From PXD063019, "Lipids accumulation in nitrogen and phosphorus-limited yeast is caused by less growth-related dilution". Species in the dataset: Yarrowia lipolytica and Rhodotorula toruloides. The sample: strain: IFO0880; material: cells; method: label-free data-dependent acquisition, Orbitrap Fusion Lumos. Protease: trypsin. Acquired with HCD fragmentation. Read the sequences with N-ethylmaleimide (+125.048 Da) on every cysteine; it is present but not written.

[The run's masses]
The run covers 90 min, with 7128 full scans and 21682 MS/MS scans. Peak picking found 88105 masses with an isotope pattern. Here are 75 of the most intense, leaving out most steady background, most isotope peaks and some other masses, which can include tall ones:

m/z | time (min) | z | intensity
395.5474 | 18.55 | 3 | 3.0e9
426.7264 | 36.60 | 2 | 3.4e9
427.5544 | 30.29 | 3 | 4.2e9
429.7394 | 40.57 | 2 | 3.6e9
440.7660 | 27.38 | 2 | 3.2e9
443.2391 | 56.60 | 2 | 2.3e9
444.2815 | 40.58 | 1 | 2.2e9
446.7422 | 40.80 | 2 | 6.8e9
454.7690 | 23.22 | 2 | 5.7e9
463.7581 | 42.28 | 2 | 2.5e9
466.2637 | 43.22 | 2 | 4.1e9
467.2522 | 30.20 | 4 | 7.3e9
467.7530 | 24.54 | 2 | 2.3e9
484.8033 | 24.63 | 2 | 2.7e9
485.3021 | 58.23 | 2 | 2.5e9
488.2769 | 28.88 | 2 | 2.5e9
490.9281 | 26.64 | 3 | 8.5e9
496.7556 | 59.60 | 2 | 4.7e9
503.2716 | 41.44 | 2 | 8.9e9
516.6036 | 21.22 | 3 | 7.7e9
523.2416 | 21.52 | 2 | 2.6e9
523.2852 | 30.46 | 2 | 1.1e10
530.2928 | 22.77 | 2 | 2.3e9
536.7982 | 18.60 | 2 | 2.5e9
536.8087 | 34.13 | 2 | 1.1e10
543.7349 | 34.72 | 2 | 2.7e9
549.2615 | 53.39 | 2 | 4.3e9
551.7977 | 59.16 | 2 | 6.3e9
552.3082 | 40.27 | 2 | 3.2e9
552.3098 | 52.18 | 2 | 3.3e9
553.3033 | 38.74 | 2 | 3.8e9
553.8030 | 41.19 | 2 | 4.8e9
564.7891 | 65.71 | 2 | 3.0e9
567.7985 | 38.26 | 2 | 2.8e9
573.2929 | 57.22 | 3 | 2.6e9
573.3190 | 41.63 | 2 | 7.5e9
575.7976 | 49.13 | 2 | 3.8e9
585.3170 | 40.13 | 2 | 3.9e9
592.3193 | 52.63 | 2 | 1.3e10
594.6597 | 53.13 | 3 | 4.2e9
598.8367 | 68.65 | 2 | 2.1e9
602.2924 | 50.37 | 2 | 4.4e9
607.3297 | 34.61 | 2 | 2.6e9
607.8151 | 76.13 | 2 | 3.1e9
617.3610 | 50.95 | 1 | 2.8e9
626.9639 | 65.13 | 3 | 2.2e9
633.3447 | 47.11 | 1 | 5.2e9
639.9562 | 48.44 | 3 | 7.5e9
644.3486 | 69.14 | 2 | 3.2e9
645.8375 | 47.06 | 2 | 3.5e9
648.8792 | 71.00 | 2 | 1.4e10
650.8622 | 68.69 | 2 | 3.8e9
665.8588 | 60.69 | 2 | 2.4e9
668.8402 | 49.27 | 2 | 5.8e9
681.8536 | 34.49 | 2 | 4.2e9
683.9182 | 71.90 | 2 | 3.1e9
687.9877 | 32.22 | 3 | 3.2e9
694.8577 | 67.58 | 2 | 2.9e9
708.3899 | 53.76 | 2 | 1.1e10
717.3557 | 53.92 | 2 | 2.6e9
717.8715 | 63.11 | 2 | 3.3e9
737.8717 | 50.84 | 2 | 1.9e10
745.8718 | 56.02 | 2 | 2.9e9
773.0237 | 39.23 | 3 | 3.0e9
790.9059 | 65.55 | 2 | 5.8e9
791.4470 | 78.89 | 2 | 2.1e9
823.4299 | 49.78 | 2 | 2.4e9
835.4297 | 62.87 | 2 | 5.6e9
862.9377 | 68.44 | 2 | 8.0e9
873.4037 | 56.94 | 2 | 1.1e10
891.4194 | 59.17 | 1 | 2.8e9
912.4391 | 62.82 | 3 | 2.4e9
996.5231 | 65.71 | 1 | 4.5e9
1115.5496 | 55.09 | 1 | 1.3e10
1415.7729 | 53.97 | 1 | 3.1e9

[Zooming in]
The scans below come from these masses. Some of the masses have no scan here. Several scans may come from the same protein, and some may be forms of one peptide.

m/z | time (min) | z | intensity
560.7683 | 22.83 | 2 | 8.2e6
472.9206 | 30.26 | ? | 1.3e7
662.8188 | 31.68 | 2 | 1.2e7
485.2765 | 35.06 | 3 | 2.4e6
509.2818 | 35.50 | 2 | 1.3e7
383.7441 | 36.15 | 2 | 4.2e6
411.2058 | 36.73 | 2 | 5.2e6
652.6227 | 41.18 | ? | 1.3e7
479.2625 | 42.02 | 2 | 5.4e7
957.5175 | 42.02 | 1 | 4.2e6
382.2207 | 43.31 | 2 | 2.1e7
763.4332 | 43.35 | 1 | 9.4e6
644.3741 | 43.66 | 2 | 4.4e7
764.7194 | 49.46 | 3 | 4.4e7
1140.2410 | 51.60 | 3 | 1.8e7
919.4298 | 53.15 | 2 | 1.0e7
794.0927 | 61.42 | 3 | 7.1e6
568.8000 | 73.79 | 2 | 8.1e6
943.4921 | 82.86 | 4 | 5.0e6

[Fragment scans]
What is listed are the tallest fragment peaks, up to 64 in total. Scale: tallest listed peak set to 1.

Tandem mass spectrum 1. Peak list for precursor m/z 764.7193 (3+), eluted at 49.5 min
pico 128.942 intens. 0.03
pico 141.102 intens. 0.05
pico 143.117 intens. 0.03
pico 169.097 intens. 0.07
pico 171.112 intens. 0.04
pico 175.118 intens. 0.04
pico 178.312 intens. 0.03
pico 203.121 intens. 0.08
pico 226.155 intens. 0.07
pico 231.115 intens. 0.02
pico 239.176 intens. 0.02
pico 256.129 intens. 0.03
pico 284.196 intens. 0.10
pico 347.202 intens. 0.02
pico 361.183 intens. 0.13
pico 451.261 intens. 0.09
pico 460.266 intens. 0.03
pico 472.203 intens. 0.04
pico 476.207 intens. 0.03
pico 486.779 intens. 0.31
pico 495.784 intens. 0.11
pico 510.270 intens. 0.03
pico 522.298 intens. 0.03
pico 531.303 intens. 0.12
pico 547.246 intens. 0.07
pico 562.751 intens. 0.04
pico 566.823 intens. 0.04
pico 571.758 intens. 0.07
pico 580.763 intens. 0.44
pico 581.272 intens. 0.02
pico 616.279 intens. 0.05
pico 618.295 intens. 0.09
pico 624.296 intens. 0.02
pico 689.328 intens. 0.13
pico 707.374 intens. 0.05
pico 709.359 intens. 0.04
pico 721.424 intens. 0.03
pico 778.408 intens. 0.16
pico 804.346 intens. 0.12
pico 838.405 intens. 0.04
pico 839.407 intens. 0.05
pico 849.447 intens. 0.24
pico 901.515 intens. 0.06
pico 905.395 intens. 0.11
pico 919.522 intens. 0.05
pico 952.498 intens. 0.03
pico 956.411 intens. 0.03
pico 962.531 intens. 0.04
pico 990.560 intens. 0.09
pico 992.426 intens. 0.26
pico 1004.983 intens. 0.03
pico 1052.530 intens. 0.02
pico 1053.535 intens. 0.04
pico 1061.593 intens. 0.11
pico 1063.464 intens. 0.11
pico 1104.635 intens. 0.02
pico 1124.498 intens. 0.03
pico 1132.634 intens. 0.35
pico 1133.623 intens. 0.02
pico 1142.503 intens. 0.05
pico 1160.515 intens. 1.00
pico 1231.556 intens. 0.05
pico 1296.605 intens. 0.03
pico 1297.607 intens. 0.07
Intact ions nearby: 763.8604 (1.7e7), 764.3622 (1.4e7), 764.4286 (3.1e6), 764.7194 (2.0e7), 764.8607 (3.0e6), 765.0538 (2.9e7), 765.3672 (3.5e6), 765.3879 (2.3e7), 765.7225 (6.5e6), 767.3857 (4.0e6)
Fragment matches: y1 175.12; y3 361.18; y4 476.21; y5 547.25; y8 804.35; y9 905.40; y10 992.43; y11 1063.46; y12 1160.52; y12 2+ 580.76; y13 1231.56; y13 2+ 616.28; y21 2+ 1004.98; b2 171.11; b3 284.20; b7 721.42; b9 919.52; b9 2+ 460.27; b10 990.56; b10 2+ 495.78; b11 1061.59; b11 2+ 531.30; b12 1132.63; b12 2+ 566.82; y12-H2O 1142.50; y12-H2O 2+ 571.76; b9-H2O 901.52; b9-H2O 2+ 451.26; b10-H2O 2+ 486.78; b11-H2O 2+ 522.30; a2 143.12; a12 1104.64; internal AP-CO 141.10; internal AP 169.10; internal PK 226.16; internal PAS 256.13; internal PASTD 472.20
Best candidate: GLLPKPDPTAAAPASTDAAADGER
Posterior probability: 0.99
Protein: Translin (AAT19DRAFT_10927, A0A2S9ZYE0)
Likely interfering peptide: MVDETLEQAYATR (2+, m/z 763.86): b2 231.12; y3 347.20; y4 510.27; y6 709.36; y7 838.41; y9 1052.53; y11 1296.61

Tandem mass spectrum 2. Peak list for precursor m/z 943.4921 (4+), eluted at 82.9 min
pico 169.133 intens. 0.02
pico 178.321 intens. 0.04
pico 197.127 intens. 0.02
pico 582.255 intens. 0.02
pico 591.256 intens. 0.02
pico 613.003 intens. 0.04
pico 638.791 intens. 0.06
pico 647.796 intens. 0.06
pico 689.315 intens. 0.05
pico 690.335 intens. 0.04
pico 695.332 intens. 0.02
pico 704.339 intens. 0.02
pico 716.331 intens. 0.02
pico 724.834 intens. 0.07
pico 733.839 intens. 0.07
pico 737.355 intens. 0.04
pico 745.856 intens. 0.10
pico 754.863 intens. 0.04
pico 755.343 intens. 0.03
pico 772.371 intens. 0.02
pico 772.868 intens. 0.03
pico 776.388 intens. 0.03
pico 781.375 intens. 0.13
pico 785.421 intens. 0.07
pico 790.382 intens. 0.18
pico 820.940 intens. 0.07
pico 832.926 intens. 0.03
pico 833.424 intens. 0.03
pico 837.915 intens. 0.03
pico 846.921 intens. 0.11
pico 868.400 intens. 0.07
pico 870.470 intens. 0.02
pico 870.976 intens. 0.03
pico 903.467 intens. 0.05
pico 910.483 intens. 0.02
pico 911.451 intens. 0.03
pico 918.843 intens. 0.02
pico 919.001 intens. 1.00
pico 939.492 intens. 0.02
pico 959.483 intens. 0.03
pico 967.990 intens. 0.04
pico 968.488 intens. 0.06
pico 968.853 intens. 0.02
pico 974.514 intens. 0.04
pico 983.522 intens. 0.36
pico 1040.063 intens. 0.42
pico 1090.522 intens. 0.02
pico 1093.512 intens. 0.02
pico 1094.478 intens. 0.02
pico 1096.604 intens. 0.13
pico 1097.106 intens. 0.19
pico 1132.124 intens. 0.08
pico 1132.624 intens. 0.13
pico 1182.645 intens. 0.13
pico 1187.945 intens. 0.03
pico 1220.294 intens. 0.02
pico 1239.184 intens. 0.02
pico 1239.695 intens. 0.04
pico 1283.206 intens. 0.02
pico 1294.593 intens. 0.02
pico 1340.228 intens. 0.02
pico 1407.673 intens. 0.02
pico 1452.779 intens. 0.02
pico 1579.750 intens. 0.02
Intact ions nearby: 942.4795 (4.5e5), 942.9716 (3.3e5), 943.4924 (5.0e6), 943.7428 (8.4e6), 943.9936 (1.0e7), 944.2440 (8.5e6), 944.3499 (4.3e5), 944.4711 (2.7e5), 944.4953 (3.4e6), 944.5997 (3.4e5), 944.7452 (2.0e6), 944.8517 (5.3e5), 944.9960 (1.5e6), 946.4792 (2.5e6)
Fragment matches: y11 1090.52; y15 2+ 785.42; y16 2+ 820.94; y17 2+ 870.47; y18 2+ 919.00; y18 3+ 613.00; y19 2+ 983.52; y20 2+ 1040.06; y21 2+ 1096.60; y22 2+ 1132.12; y23 2+ 1182.65; y24 2+ 1239.18; b8 737.36; b9 868.40; b11 1093.51; b13 1294.59; b13 2+ 647.80; b14 1407.67; b14 2+ 704.34; b15 2+ 754.86; b16 1579.75; b16 2+ 790.38; b17 2+ 846.92; b18 2+ 903.47; b19 2+ 967.99; y18-NH3 2+ 910.48; y19-H2O 2+ 974.51; b13-H2O 2+ 638.79; b14-H2O 2+ 695.33; b15-H2O 2+ 745.86; b16-H2O 2+ 781.38; b17-H2O 2+ 837.92; b19-NH3 2+ 959.48; internal PV-CO 169.13; internal PV 197.13; y17 2+ M+1 870.98; b19 2+ M+1 968.49; y21 2+ M+1 1097.11; y22 2+ M+1 1132.62; y24 2+ M+1 1239.70
Best candidate: LPTSGSGHMPQNSLTAILEPVAPLRLPSTSPSSSNAR
Posterior probability: 0.90
Protein: BY PROTMAP: gi|472581658|gb|EMS19381.1| RAM signaling pathway, SOG2 [Rhodosporidium toruloides NP11] gi|647398379|emb|CDR42238.1| RHTO0S06e11342g1_1 [Rhodosporidium toruloides] (FGENESH: predicted gene_3.635, A0A0K3CBS9)

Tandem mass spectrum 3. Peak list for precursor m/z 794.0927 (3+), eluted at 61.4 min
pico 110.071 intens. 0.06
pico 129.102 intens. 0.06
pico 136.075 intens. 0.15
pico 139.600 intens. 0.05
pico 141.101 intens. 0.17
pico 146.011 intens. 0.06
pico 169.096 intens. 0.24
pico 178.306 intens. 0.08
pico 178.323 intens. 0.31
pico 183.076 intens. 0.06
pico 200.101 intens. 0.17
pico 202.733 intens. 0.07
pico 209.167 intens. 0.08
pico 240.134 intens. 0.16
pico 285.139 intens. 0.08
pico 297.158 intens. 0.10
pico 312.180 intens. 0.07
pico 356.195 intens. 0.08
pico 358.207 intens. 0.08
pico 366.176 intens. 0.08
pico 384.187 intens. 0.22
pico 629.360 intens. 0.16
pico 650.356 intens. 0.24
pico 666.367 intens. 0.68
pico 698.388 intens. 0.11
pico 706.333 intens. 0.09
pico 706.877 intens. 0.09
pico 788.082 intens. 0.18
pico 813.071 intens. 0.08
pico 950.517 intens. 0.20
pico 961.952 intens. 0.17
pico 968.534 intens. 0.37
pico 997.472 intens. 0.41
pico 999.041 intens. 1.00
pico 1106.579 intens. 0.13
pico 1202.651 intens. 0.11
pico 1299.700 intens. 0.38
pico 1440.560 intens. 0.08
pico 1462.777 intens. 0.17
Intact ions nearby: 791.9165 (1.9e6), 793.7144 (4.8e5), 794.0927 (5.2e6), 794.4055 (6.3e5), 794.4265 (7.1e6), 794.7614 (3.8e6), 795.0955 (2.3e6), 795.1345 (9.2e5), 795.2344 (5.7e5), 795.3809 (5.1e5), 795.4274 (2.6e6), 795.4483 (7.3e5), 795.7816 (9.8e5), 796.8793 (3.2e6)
Fragment matches: y6 629.36; y9 968.53; y11 1202.65; y12 1299.70; y12 2+ 650.36; y13 1462.78; y17 2+ 950.52; y18 2+ 999.04; y21 2+ 1106.58; b2 169.10; b3 240.13; b4 297.16; b5 384.19; b14 2+ 706.88; y1-H2O 129.10; b5-H2O 366.18; a2 141.10; a5 356.20; parent-H2O 3+ 788.08; internal AAG 200.10; internal PPQLVY 698.39; immonium H 110.07; immonium Y 136.08
Best candidate: PAAGSPPQLVYPPHPLEPVTGQK
Posterior probability: 0.90
Protein: BY PROTMAP: gi|472581643|gb|EMS19371.1| zinc finger, PHD-type protein [Rhodosporidium toruloides NP11] (FGENESH: predicted gene_9.509, A0A0K3CKU7)

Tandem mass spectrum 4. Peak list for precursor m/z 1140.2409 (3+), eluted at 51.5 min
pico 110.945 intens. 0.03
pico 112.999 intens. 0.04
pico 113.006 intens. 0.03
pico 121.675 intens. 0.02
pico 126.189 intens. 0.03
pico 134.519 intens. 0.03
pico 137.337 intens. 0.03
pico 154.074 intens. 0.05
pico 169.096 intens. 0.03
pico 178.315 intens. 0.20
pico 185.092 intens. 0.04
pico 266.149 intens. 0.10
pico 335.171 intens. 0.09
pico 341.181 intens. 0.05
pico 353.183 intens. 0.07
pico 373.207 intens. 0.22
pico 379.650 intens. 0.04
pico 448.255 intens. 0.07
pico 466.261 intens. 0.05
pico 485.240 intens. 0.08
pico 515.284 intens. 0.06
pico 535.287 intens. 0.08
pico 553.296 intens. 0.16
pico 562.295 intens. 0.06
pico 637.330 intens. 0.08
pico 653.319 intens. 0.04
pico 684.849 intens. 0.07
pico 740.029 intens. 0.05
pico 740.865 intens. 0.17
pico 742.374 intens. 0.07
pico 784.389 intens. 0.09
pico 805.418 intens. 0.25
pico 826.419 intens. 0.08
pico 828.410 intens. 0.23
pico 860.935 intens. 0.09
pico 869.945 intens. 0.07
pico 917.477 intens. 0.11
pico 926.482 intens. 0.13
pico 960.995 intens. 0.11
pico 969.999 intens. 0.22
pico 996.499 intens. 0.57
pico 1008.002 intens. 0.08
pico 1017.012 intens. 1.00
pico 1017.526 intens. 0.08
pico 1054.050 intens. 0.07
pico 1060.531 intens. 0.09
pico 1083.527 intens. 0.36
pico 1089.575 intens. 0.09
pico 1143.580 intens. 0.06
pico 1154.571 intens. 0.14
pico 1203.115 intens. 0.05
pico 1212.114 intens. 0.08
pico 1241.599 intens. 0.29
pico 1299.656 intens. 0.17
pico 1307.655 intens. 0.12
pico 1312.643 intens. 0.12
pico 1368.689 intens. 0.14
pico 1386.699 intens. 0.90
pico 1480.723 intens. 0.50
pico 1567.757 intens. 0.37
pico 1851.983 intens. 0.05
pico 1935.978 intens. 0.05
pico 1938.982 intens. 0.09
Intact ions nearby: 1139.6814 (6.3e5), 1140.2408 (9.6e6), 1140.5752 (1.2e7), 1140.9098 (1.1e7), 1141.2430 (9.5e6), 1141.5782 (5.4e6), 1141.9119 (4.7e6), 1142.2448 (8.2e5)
Fragment matches: y3 373.21; y5 515.28; y8 828.41; y10 996.50; y11 1083.53; y12 1154.57; y13 1241.60; y14 1312.64; y16 1480.72; y16 2+ 740.87; y17 1567.76; y17 2+ 784.39; y21 1935.98; y22 2+ 1017.01; y23 2+ 1060.53; y29 2+ 1307.66; b3 341.18; b7 637.33; b9 805.42; b15 1299.66; b16 1386.70; b17 2+ 742.37; b19 2+ 826.42; b20 2+ 869.95; b21 1851.98; b21 2+ 926.48; b22 1938.98; b22 2+ 970.00; b24 2+ 1054.05; b25 2+ 1089.58; b28 2+ 1212.11; y22-H2O 2+ 1008.00; b13-H2O 2+ 562.30; b16-H2O 1368.69; b16-H2O 2+ 684.85; b20-H2O 2+ 860.94; b21-H2O 2+ 917.48; b22-H2O 2+ 961.00; b28-H2O 2+ 1203.12; internal PA 169.10; internal SP 185.09; internal PPA 266.15; internal ASPP 353.18; internal PPASIS 553.30
Best candidate: DKPPAGAPAPPAASASPPASISPAASASPAPTDAAPEK
Posterior probability: 0.90
Protein: G-patch domain-containing protein (FGENESH: predicted gene_1.672, A0A0K3CCE3)

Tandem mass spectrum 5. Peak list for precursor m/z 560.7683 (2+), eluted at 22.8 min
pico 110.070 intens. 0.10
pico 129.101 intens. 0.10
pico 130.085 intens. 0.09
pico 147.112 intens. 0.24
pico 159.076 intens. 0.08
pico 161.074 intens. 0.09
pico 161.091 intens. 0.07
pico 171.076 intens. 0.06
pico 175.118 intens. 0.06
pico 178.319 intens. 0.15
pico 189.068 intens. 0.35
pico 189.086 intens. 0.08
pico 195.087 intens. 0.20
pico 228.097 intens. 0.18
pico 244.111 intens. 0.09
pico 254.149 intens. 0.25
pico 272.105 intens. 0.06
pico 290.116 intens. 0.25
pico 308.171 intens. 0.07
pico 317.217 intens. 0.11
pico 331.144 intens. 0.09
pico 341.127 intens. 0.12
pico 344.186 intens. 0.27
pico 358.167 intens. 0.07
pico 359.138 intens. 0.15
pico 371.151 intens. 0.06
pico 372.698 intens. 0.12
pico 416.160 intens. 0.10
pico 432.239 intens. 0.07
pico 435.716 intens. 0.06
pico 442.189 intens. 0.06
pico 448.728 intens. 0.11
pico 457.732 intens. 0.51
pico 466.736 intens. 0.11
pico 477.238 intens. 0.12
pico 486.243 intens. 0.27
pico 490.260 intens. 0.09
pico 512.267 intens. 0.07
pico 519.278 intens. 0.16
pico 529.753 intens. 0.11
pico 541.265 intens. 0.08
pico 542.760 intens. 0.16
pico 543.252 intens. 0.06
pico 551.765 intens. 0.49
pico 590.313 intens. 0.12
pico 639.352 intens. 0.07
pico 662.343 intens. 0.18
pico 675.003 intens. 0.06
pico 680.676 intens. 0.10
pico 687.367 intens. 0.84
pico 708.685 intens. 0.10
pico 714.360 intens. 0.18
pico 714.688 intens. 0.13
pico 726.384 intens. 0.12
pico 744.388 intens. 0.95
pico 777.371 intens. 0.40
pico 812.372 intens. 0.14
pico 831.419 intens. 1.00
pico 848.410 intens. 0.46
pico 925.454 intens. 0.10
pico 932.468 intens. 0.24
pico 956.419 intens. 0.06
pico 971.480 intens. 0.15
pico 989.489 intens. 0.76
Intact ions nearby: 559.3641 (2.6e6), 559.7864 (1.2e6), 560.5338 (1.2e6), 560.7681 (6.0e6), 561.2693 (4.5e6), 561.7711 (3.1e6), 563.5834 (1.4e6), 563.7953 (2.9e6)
Fragment matches: y1 147.11; y3 317.22; y5 519.28; y6 590.31; y7 687.37; y7 2+ 344.19; y8 744.39; y8 2+ 372.70; y9 831.42; y10 932.47; y10 2+ 466.74; y11 989.49; b2 189.07; b3 290.12; y1-H2O 129.10; y1-NH3 130.09; y8-H2O 726.38; y10-H2O 2+ 457.73; y11-H2O 971.48; y11-H2O 2+ 486.24; b3-H2O 272.11; b4-H2O 359.14; b5-H2O 416.16; b11-H2O 956.42; a2 161.07; parent-H2O 2+ 551.77; internal TS-CO 161.09; internal TS-H2O 171.08; internal TS 189.09
Best candidate: MGTSGPASDAVK
Posterior probability: 0.99
Protein: BY PROTMAP: gi|472581643|gb|EMS19371.1| zinc finger, PHD-type protein [Rhodosporidium toruloides NP11] (FGENESH: predicted gene_9.509, A0A0K3CKU7)
Likely interfering peptide: GTIADATGSAQK (2+, m/z 560.28): b2 159.08; y5 490.26; y7 662.34; y8 777.37; y9 848.41

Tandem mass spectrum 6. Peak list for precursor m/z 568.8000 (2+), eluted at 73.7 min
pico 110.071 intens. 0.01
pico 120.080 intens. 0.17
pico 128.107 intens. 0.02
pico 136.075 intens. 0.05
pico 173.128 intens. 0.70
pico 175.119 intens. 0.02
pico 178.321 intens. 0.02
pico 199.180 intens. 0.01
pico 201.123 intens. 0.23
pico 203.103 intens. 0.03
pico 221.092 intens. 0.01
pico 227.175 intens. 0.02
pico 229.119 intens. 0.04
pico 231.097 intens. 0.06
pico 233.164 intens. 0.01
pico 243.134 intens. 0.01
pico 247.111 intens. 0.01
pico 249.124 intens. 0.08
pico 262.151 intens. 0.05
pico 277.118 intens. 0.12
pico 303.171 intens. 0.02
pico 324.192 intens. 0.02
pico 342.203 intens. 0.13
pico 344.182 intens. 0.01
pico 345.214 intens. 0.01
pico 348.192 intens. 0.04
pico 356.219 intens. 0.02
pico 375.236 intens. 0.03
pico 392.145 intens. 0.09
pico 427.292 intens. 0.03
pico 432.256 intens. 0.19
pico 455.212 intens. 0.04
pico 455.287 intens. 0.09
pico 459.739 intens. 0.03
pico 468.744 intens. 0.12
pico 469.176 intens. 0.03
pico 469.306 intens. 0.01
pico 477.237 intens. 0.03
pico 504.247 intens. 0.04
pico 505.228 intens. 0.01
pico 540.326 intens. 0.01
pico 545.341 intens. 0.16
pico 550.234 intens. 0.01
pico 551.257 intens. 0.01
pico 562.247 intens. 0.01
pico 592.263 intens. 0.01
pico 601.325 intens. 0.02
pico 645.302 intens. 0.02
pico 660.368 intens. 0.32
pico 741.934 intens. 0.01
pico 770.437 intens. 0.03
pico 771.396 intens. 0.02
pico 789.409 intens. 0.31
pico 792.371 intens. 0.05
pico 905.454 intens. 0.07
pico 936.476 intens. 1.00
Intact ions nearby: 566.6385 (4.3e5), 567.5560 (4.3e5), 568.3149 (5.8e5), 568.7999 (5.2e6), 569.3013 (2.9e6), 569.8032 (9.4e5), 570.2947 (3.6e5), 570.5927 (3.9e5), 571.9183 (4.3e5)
Fragment matches: y1 175.12; y2 262.15; y3 375.24; y4 432.26; y5 545.34; y6 660.37; y7 789.41; y8 936.48; y8 2+ 468.74; b2 201.12; b3 348.19; b4 477.24; b5 592.26; y7-H2O 771.40; y8-H2O 2+ 459.74; a2 173.13; internal DL 229.12; internal FE-CO 249.12; internal FE 277.12; internal FED 392.15; internal IFED 505.23; immonium F 120.08
Best candidate: SIFEDLGISR
Posterior probability: 0.65
Close rivals: SIFEDLGLSR (confidence 0.35)
The I/L forms fit the peaks equally well.
Protein: Uncharacterized protein (FGENESH: predicted gene_3.182, A0A0K3CBF9)

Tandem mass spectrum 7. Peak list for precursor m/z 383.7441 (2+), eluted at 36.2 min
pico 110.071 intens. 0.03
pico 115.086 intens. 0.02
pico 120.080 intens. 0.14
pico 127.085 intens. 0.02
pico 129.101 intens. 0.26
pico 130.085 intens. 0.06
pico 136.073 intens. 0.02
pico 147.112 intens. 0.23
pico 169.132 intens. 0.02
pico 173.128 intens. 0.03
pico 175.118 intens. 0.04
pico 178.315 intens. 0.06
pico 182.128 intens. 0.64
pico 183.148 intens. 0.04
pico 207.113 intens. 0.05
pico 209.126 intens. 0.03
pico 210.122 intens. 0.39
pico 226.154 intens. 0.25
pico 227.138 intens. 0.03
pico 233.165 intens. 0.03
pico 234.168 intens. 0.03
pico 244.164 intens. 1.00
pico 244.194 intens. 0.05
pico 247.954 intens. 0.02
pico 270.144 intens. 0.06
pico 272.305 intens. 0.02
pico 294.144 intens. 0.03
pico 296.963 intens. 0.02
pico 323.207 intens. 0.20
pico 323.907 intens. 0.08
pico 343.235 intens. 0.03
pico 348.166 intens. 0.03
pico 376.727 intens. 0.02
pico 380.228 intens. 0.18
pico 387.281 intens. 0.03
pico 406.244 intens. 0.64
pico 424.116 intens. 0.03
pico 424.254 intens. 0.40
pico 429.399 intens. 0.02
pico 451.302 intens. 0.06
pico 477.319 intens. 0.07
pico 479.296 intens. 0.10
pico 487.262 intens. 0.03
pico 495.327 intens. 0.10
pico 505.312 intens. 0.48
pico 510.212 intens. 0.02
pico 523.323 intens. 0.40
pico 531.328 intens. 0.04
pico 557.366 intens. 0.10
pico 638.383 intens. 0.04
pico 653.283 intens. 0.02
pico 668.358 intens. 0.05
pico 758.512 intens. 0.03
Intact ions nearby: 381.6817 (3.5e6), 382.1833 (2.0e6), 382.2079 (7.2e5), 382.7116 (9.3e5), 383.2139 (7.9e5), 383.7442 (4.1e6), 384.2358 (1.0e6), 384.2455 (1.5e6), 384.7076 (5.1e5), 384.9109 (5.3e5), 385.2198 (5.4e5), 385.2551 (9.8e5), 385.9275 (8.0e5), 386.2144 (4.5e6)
Fragment matches: y1 147.11; y2 244.16; y6 638.38; b2 226.15; b5 523.32; y1-H2O 129.10; y1-NH3 130.09; y2-NH3 227.14; b2-NH3 209.13; b5-H2O 505.31; a5 495.33
Best candidate: KPLPSPK
Posterior probability: 0.40
Protein: rRNA binding protein (Rt10032_c17g5921, A0A511KQV4), if the peptide is right

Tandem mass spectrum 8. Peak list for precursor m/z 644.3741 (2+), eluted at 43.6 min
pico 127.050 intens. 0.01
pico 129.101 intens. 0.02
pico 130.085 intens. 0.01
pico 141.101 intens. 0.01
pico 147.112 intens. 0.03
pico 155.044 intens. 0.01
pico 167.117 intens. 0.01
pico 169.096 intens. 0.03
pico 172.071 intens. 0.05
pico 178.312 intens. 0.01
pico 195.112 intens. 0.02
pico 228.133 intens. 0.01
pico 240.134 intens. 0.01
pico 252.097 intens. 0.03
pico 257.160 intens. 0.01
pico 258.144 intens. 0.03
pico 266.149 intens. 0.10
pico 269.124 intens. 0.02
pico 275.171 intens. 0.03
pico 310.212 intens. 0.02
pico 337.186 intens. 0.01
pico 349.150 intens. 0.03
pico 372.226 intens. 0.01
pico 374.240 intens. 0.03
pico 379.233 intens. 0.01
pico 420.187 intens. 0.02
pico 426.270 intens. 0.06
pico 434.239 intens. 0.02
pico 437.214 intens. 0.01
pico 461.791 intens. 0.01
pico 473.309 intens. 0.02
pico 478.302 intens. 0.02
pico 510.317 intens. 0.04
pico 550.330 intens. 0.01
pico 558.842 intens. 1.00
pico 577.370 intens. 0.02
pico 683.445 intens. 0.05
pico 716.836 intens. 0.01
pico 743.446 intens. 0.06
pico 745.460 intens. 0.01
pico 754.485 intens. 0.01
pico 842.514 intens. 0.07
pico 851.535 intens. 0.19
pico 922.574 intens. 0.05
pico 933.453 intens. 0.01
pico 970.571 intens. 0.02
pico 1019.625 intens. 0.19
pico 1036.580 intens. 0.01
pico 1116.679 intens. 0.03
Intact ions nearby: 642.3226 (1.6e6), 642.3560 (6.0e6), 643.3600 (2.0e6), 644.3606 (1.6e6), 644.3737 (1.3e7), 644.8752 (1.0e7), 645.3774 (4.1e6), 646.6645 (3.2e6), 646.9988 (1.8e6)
Fragment matches: y1 147.11; y2 275.17; y3 374.24; y4 473.31; y6 683.45; y7 754.49; y8 851.54; y8 2+ 426.27; y9 922.57; y9 2+ 461.79; y10 1019.63; y10 2+ 510.32; y11 1116.68; y11 2+ 558.84; b2 172.07; b3 269.12; b5 437.21; y1-H2O 129.10; y1-NH3 130.09; y2-H2O 257.16; y2-NH3 258.14; y11-NH3 2+ 550.33; b2-NH3 155.04; b3-NH3 252.10; b4-NH3 349.15; b5-NH3 420.19; internal PA-CO 141.10; internal PP-CO 167.12; internal PA 169.10; internal PP 195.11; internal VQ 228.13; internal APA 240.13; internal PPA 266.15; internal PIV 310.21; internal PAPA 337.19; internal PAPI 379.23; internal PPAPA 434.24; internal PAPIV 478.30; internal PAPIVV 577.37
Best candidate: GNPPAPAPIVVQK
Posterior probability: 0.99
Protein: aspartate kinase (RHTO0S_10e05798g, A0A061B704)

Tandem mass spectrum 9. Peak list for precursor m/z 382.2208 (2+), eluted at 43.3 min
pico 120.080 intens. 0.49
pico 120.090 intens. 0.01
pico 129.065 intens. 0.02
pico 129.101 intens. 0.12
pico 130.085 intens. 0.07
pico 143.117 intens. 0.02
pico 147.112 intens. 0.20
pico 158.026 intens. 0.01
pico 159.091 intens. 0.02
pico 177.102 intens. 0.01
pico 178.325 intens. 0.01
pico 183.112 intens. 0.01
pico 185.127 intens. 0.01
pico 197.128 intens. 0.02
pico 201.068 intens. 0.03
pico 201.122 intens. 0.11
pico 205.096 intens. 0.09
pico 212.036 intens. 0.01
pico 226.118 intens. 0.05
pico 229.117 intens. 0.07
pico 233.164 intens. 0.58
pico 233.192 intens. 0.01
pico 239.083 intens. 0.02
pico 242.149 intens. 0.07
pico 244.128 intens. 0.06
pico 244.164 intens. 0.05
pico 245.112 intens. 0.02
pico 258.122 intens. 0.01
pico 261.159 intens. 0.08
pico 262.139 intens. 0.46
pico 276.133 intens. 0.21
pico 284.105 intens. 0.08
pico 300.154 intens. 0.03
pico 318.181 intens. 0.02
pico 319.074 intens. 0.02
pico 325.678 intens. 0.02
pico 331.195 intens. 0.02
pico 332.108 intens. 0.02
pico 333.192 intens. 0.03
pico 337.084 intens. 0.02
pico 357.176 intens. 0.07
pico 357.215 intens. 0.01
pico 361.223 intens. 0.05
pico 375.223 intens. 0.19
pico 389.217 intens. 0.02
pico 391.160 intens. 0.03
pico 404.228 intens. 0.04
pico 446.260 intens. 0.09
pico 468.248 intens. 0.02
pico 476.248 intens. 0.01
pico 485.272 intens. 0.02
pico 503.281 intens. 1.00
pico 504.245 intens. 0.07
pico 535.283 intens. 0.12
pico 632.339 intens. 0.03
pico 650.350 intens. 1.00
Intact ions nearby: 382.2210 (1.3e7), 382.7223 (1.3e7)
Fragment matches: y1 147.11; y2 262.14; y3 375.22; y4 446.26; y5 503.28; y6 650.35; y6 2+ 325.68; b2 261.16; b3 318.18; b4 389.22; y1-H2O 129.10; y1-NH3 130.09; y2-H2O 244.13; y2-NH3 245.11; y3-H2O 357.22; y5-H2O 485.27; y6-H2O 632.34; a2 233.16; a4 361.22; internal GA 129.07; internal FG-CO 177.10; internal AL 185.13; internal LD-CO 201.12; internal FG 205.10; internal LD 229.12; internal GAL 242.15; internal FGA 276.13; internal ALD 300.15; internal GALD 357.18; immonium F 120.08
Best candidate: IFGALDK
Posterior probability: 0.99
Protein: aspartate kinase (RHTO0S_10e05798g, A0A061B704)

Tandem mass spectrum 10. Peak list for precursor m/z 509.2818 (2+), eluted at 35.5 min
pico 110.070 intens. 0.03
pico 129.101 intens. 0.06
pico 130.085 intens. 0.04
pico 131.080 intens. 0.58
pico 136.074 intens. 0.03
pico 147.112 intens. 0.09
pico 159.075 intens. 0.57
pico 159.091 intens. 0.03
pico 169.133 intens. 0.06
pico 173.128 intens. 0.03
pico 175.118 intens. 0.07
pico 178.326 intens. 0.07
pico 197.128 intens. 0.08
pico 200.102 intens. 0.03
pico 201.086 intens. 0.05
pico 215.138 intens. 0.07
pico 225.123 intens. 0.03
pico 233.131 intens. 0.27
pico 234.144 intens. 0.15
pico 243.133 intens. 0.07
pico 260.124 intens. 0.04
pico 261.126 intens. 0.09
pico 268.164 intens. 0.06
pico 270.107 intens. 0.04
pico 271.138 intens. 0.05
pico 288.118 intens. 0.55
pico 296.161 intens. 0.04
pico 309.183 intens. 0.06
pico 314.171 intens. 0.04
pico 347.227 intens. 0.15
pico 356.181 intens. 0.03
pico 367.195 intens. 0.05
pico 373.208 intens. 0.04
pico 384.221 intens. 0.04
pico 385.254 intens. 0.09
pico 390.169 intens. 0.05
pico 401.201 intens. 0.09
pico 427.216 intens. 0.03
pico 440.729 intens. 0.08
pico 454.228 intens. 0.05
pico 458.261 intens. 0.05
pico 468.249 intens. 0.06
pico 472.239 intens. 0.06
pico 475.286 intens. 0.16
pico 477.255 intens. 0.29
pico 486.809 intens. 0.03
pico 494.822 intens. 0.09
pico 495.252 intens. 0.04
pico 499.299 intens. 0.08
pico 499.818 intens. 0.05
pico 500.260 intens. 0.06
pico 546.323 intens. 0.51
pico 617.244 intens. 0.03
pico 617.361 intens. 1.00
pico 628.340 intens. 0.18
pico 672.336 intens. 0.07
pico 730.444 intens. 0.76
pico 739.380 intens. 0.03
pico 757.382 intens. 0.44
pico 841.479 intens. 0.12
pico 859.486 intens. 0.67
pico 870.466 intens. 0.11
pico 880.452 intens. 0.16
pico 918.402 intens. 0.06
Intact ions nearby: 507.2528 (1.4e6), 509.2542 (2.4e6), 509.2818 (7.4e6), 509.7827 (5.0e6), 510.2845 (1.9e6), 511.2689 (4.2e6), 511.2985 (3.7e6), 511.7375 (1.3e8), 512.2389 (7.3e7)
Fragment matches: y1 147.11; y2 234.14; y3 347.23; y4 475.29; y5 546.32; y6 617.36; y6 2+ 309.18; y7 730.44; y8 859.49; b2 159.08; b3 288.12; b4 401.20; b5 472.24; y1-H2O 129.10; y1-NH3 130.09; y4-NH3 458.26; y8-H2O 841.48; b3-H2O 270.11; b5-H2O 454.23; a2 131.08; a3 260.12; a4 373.21; internal AQ 200.10; internal AE 201.09; internal EL-CO 215.14; internal EL-H2O 225.12; internal EL 243.13; internal AAQ 271.14; internal AEL-H2O 296.16; internal AEL 314.17; internal LAAQ 384.22
Best candidate: SAELAAQLSK
Posterior probability: 0.99
Protein: BY PROTMAP: gi|472581643|gb|EMS19371.1| zinc finger, PHD-type protein [Rhodosporidium toruloides NP11] (FGENESH: predicted gene_9.509, A0A0K3CKU7)
Likely interfering peptide: M[+15.9949]LEENPLR (2+, m/z 509.25): y1 175.12; b2 261.13; y3 385.25; b3 390.17; y4 499.30; y5 628.34; y6 757.38; y7 870.47

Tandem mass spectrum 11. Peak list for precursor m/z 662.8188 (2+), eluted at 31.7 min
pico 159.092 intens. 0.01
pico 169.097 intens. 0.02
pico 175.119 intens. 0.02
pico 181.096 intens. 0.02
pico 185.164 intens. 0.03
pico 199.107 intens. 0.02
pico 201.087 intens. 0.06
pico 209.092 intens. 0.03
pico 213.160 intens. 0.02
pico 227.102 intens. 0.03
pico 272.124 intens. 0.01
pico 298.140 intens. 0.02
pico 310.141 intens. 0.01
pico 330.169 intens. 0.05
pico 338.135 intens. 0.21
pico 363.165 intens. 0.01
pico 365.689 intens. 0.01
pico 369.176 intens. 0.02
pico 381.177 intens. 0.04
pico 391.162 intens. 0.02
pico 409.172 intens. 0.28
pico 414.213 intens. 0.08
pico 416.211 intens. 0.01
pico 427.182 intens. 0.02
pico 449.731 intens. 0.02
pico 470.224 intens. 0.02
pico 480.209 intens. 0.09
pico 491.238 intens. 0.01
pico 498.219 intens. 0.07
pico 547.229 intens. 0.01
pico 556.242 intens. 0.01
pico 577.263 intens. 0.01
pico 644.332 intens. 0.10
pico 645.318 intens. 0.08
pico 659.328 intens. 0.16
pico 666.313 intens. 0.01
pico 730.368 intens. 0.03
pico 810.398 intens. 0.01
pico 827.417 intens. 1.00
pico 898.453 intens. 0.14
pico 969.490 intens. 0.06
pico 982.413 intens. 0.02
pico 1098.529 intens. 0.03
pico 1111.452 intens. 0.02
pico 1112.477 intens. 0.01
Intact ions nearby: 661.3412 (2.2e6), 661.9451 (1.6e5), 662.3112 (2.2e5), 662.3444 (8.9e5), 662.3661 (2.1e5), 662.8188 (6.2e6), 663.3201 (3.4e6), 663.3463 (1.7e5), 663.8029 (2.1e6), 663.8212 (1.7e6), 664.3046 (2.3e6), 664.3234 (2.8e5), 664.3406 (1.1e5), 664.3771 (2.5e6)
Fragment matches: y1 175.12; y5 491.24; y7 659.33; y7 2+ 330.17; y8 730.37; y8 2+ 365.69; y9 827.42; y9 2+ 414.21; y10 898.45; y10 2+ 449.73; y11 969.49; y12 1098.53; b2 227.10; b4 427.18; b5 498.22; b7 666.31; y9-NH3 810.40; b2-H2O 209.09; b3-H2O 338.14; b4-H2O 409.17; b5-H2O 480.21; b6-H2O 577.26; a2 199.11; a5 470.22; internal AP 169.10; internal EA 201.09; internal EAA 272.12; internal PEA 298.14; internal PEAA 369.18
Best candidate: EPEAAPAPAGMAGR
Posterior probability: 0.99
Protein: G-patch domain-containing protein (FGENESH: predicted gene_1.672, A0A0K3CCE3)

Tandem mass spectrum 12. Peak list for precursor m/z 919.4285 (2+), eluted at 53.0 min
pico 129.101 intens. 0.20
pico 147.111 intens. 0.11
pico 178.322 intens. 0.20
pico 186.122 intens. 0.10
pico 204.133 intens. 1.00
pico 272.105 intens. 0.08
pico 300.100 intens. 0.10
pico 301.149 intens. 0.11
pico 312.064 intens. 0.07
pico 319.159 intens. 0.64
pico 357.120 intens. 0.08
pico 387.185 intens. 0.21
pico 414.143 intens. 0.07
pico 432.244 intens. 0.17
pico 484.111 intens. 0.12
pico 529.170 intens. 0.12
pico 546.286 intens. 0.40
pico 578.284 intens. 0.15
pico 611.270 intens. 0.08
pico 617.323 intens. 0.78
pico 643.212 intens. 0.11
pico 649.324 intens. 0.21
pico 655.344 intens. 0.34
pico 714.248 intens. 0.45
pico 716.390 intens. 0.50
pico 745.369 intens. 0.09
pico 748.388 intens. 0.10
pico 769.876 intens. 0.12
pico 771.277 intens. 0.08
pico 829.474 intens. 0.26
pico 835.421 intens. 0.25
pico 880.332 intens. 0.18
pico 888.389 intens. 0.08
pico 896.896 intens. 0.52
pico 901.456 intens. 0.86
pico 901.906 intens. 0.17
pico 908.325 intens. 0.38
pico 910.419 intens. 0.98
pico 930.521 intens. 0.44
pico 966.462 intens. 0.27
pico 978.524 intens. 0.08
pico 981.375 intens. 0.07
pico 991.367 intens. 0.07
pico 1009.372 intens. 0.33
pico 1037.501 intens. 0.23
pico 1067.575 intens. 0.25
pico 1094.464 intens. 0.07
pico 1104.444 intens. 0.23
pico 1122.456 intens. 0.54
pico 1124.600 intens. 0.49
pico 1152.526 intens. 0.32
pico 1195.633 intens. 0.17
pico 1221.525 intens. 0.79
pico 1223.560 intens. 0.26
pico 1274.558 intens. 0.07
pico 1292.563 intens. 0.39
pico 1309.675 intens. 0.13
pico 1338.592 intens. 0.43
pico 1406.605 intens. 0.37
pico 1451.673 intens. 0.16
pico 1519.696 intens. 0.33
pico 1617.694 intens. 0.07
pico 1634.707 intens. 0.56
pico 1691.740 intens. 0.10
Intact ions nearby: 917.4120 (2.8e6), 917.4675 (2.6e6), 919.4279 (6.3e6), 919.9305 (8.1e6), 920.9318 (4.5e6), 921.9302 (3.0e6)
Fragment matches: y1 147.11; y2 204.13; y3 319.16; y4 432.24; y5 546.29; y6 617.32; y7 716.39; y8 829.47; y9 930.52; y10 1067.58; y11 1124.60; y12 1195.63; y13 1309.68; y13 2+ 655.34; y16 2+ 769.88; b2 300.10; b3 357.12; b4 414.14; b5 529.17; b6 643.21; b7 714.25; b8 771.28; b9 908.33; b10 1009.37; b11 1122.46; b12 1221.53; b12 2+ 611.27; b13 1292.56; b14 1406.61; b15 1519.70; b16 1634.71; b17 1691.74; y1-H2O 129.10; y2-H2O 186.12; y3-H2O 301.15; b10-H2O 991.37; b11-H2O 1104.44; b13-H2O 1274.56; b16-NH3 1617.69; a2 272.11; a9 880.33; a10 981.38; a11 1094.46; parent-H2O 2+ 910.42
Best candidate: CAGGN[+0.9840]NAGHTIVANIDGK
Posterior probability: 0.99
Protein: Adenylosuccinate synthetase (AAT19DRAFT_12170, A0A2T0AFH0)

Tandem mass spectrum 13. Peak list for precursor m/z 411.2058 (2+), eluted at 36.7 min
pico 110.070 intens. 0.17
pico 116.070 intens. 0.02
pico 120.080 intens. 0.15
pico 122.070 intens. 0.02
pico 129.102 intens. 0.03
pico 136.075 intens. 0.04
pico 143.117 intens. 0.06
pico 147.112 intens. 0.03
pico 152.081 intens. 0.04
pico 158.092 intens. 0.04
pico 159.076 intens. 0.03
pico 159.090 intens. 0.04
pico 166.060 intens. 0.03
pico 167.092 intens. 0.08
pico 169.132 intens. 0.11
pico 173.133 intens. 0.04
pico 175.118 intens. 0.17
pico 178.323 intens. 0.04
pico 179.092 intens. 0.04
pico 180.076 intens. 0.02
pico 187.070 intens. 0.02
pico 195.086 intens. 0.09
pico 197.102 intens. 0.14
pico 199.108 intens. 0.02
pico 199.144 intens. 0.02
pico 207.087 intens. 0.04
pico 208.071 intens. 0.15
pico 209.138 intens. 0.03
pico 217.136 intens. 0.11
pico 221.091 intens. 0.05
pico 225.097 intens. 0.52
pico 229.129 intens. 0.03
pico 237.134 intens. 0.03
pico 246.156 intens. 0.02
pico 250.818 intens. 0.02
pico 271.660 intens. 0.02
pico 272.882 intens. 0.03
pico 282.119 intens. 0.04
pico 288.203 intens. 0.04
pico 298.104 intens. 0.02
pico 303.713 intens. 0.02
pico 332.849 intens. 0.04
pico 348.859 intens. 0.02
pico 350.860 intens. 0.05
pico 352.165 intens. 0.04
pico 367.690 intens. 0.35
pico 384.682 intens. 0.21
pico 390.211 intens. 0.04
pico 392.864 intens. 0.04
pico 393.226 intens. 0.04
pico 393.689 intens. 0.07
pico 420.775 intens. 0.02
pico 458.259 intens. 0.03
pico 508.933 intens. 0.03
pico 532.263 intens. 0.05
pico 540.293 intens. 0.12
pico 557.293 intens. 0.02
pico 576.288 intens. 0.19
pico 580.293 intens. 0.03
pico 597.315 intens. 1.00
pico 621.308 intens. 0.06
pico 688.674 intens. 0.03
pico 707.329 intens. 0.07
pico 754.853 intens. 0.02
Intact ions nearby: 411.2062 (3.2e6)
Fragment matches: y1 175.12; y2 246.16; y3 393.23; y4 540.29; y5 597.32; y6 2+ 367.69; b2 225.10; b3 282.12; y1-NH3 158.09; y2-NH3 229.13; y5-NH3 580.29; b2-H2O 207.09; a2 197.10; internal HG-CO 167.09; internal HG 195.09; internal GFF 352.17; immonium H 110.07; immonium F 120.08
Best candidate: SHGFFAR
Posterior probability: 0.99
Protein: aspartate kinase (RHTO0S_10e05798g, A0A061B704)

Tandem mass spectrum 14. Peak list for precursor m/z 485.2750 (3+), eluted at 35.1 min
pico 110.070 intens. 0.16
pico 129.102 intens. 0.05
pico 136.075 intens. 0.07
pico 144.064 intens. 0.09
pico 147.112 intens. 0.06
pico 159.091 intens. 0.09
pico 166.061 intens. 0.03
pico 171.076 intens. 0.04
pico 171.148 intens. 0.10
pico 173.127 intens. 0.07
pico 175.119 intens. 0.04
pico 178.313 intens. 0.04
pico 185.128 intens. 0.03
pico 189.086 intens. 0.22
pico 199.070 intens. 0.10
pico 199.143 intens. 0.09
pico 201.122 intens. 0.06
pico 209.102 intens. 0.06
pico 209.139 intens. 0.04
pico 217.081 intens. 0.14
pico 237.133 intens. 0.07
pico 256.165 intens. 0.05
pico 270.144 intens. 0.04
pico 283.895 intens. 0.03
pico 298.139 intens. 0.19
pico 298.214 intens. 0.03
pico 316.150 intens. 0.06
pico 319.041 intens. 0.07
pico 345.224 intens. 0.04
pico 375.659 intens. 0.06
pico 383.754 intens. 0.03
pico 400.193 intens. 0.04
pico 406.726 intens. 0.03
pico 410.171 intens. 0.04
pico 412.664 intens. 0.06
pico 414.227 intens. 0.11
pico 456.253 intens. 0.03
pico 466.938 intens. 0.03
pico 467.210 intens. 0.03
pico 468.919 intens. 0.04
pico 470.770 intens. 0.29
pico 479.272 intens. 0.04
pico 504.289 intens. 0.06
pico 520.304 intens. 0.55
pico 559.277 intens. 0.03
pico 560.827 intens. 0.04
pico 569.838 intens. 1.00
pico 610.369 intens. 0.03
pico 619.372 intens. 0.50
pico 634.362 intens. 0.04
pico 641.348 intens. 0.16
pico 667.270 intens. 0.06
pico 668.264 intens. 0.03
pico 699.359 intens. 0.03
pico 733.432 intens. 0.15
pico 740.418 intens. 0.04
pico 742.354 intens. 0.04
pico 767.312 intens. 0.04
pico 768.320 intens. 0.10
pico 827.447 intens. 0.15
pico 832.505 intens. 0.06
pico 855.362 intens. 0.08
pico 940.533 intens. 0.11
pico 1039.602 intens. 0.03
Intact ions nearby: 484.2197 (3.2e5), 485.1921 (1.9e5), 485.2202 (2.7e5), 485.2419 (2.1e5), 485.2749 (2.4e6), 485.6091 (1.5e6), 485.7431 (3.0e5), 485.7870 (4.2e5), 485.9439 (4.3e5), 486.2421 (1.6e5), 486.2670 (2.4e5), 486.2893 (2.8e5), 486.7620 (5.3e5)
Fragment matches: y1 147.11; y4 504.29; y5 641.35; y6 740.42; y7 827.45; y7 2+ 414.23; y8 940.53; y8 2+ 470.77; y9 1039.60; y9 2+ 520.30; y10 2+ 569.84; y11 2+ 619.37; b2 217.08; b3 316.15; y1-H2O 129.10; y10-H2O 2+ 560.83; y11-H2O 2+ 610.37; b2-H2O 199.07; b3-H2O 298.14; a2 189.09; parent-H2O 3+ 479.27; internal VV-CO 171.15; internal TV-CO 173.13; internal VV 199.14; internal TV 201.12; internal VH-CO 209.14; internal VH 237.13; internal VVV 298.21; immonium H 110.07
Best candidate: DTVVVLSVHSNRK
Posterior probability: 0.99
Protein: aspartate kinase (RHTO0S_10e05798g, A0A061B704)

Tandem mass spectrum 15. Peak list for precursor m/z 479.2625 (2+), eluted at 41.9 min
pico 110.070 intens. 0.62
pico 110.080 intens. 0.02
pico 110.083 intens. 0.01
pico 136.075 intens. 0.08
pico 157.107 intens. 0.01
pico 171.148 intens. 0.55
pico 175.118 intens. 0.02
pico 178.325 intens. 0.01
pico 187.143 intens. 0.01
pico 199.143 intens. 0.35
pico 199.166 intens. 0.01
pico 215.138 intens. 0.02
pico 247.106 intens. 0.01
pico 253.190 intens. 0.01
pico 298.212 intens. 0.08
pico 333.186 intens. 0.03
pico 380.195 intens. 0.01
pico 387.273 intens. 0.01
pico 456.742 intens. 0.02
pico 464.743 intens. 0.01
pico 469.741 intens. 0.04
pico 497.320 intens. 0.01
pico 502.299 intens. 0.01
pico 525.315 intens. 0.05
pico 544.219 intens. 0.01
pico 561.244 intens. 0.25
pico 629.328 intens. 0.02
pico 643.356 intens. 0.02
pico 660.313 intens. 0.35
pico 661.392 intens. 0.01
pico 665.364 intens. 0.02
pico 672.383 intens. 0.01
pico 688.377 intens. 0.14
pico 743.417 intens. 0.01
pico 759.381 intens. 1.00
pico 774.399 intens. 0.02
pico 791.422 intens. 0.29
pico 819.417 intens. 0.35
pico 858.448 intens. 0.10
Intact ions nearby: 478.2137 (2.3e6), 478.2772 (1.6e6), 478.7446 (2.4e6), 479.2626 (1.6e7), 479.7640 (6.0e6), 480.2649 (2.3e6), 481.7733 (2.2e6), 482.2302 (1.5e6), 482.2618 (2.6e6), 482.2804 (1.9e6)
Fragment matches: y1 175.12; y3 333.19; y4 561.24; y5 660.31; y6 759.38; y6 2+ 380.20; y7 858.45; b2 199.14; b3 298.21; y1-H2O 157.11; y4-NH3 544.22; a2 171.15
Best candidate: VVVVCSAR
Posterior probability: 0.99
Protein: aspartate kinase (RHTO0S_10e05798g, A0A061B704)

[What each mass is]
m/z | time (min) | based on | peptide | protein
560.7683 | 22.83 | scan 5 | MGTSGPASDAVK | BY PROTMAP: gi|472581643|gb|EMS19371.1| zinc finger, PHD-type protein [Rhodosporidium toruloides NP11] (A0A0K3CKU7)
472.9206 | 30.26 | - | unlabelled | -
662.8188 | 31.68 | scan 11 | EPEAAPAPAGMAGR | G-patch domain-containing protein (A0A0K3CCE3)
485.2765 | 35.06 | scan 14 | DTVVVLSVHSNRK | aspartate kinase (A0A061B704)
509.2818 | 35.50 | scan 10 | SAELAAQLSK | BY PROTMAP: gi|472581643|gb|EMS19371.1| zinc finger, PHD-type protein [Rhodosporidium toruloides NP11] (A0A0K3CKU7)
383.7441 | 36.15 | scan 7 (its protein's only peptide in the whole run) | KPLPSPK (only a guess) | rRNA binding protein (A0A511KQV4), if the peptide is right (rests on one peptide)
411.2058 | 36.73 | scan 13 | SHGFFAR | aspartate kinase (A0A061B704)
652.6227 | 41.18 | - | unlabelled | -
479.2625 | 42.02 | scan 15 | VVVVCSAR | aspartate kinase (A0A061B704)
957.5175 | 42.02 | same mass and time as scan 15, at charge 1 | VVVVCSAR | aspartate kinase (A0A061B704)
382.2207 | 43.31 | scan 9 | IFGALDK | aspartate kinase (A0A061B704)
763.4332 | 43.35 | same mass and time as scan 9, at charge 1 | IFGALDK | aspartate kinase (A0A061B704)
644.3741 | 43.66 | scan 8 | GNPPAPAPIVVQK | aspartate kinase (A0A061B704)
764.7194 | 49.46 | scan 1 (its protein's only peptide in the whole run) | GLLPKPDPTAAAPASTDAAADGER | Translin (A0A2S9ZYE0) (rests on one peptide)
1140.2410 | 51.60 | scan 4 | DKPPAGAPAPPAASASPPASISPAASASPAPTDAAPEK | G-patch domain-containing protein (A0A0K3CCE3)
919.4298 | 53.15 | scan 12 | CAGGN[+0.9840]NAGHTIVANIDGK | Adenylosuccinate synthetase (A0A2T0AFH0)
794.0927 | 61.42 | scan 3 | PAAGSPPQLVYPPHPLEPVTGQK | BY PROTMAP: gi|472581643|gb|EMS19371.1| zinc finger, PHD-type protein [Rhodosporidium toruloides NP11] (A0A0K3CKU7)
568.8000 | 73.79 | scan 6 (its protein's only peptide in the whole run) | SIFEDLGISR (I or L uncertain) | Uncharacterized protein (A0A0K3CBF9) (rests on one peptide)
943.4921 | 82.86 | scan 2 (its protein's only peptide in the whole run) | LPTSGSGHMPQNSLTAILEPVAPLRLPSTSPSSSNAR | BY PROTMAP: gi|472581658|gb|EMS19381.1| RAM signaling pathway, SOG2 [Rhodosporidium toruloides NP11] gi|647398379|emb|CDR42238.1| RHTO0S06e11342g1_1 [Rhodosporidium toruloides] (A0A0K3CBS9) (rests on one peptide)

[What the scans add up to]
- Scans 3, 5 and 10: 3 peptides of BY PROTMAP: gi|472581643|gb|EMS19371.1| zinc finger, PHD-type protein [Rhodosporidium toruloides NP11] (FGENESH: predicted gene_9.509, A0A0K3CKU7). These scans cover residues 436-447, 562-571 and 827-849 of its 971 residues.
- Scans 4 and 11: 2 peptides of G-patch domain-containing protein (FGENESH: predicted gene_1.672, A0A0K3CCE3). These scans cover residues 13-50 and 593-606 of its 726 residues.
- Scans 8, 9, 13, 14 and 15: 5 peptides of aspartate kinase (RHTO0S_10e05798g, A0A061B704). These scans cover residues 9-21, 49-56, 439-451 and 454-467 of its 586 residues.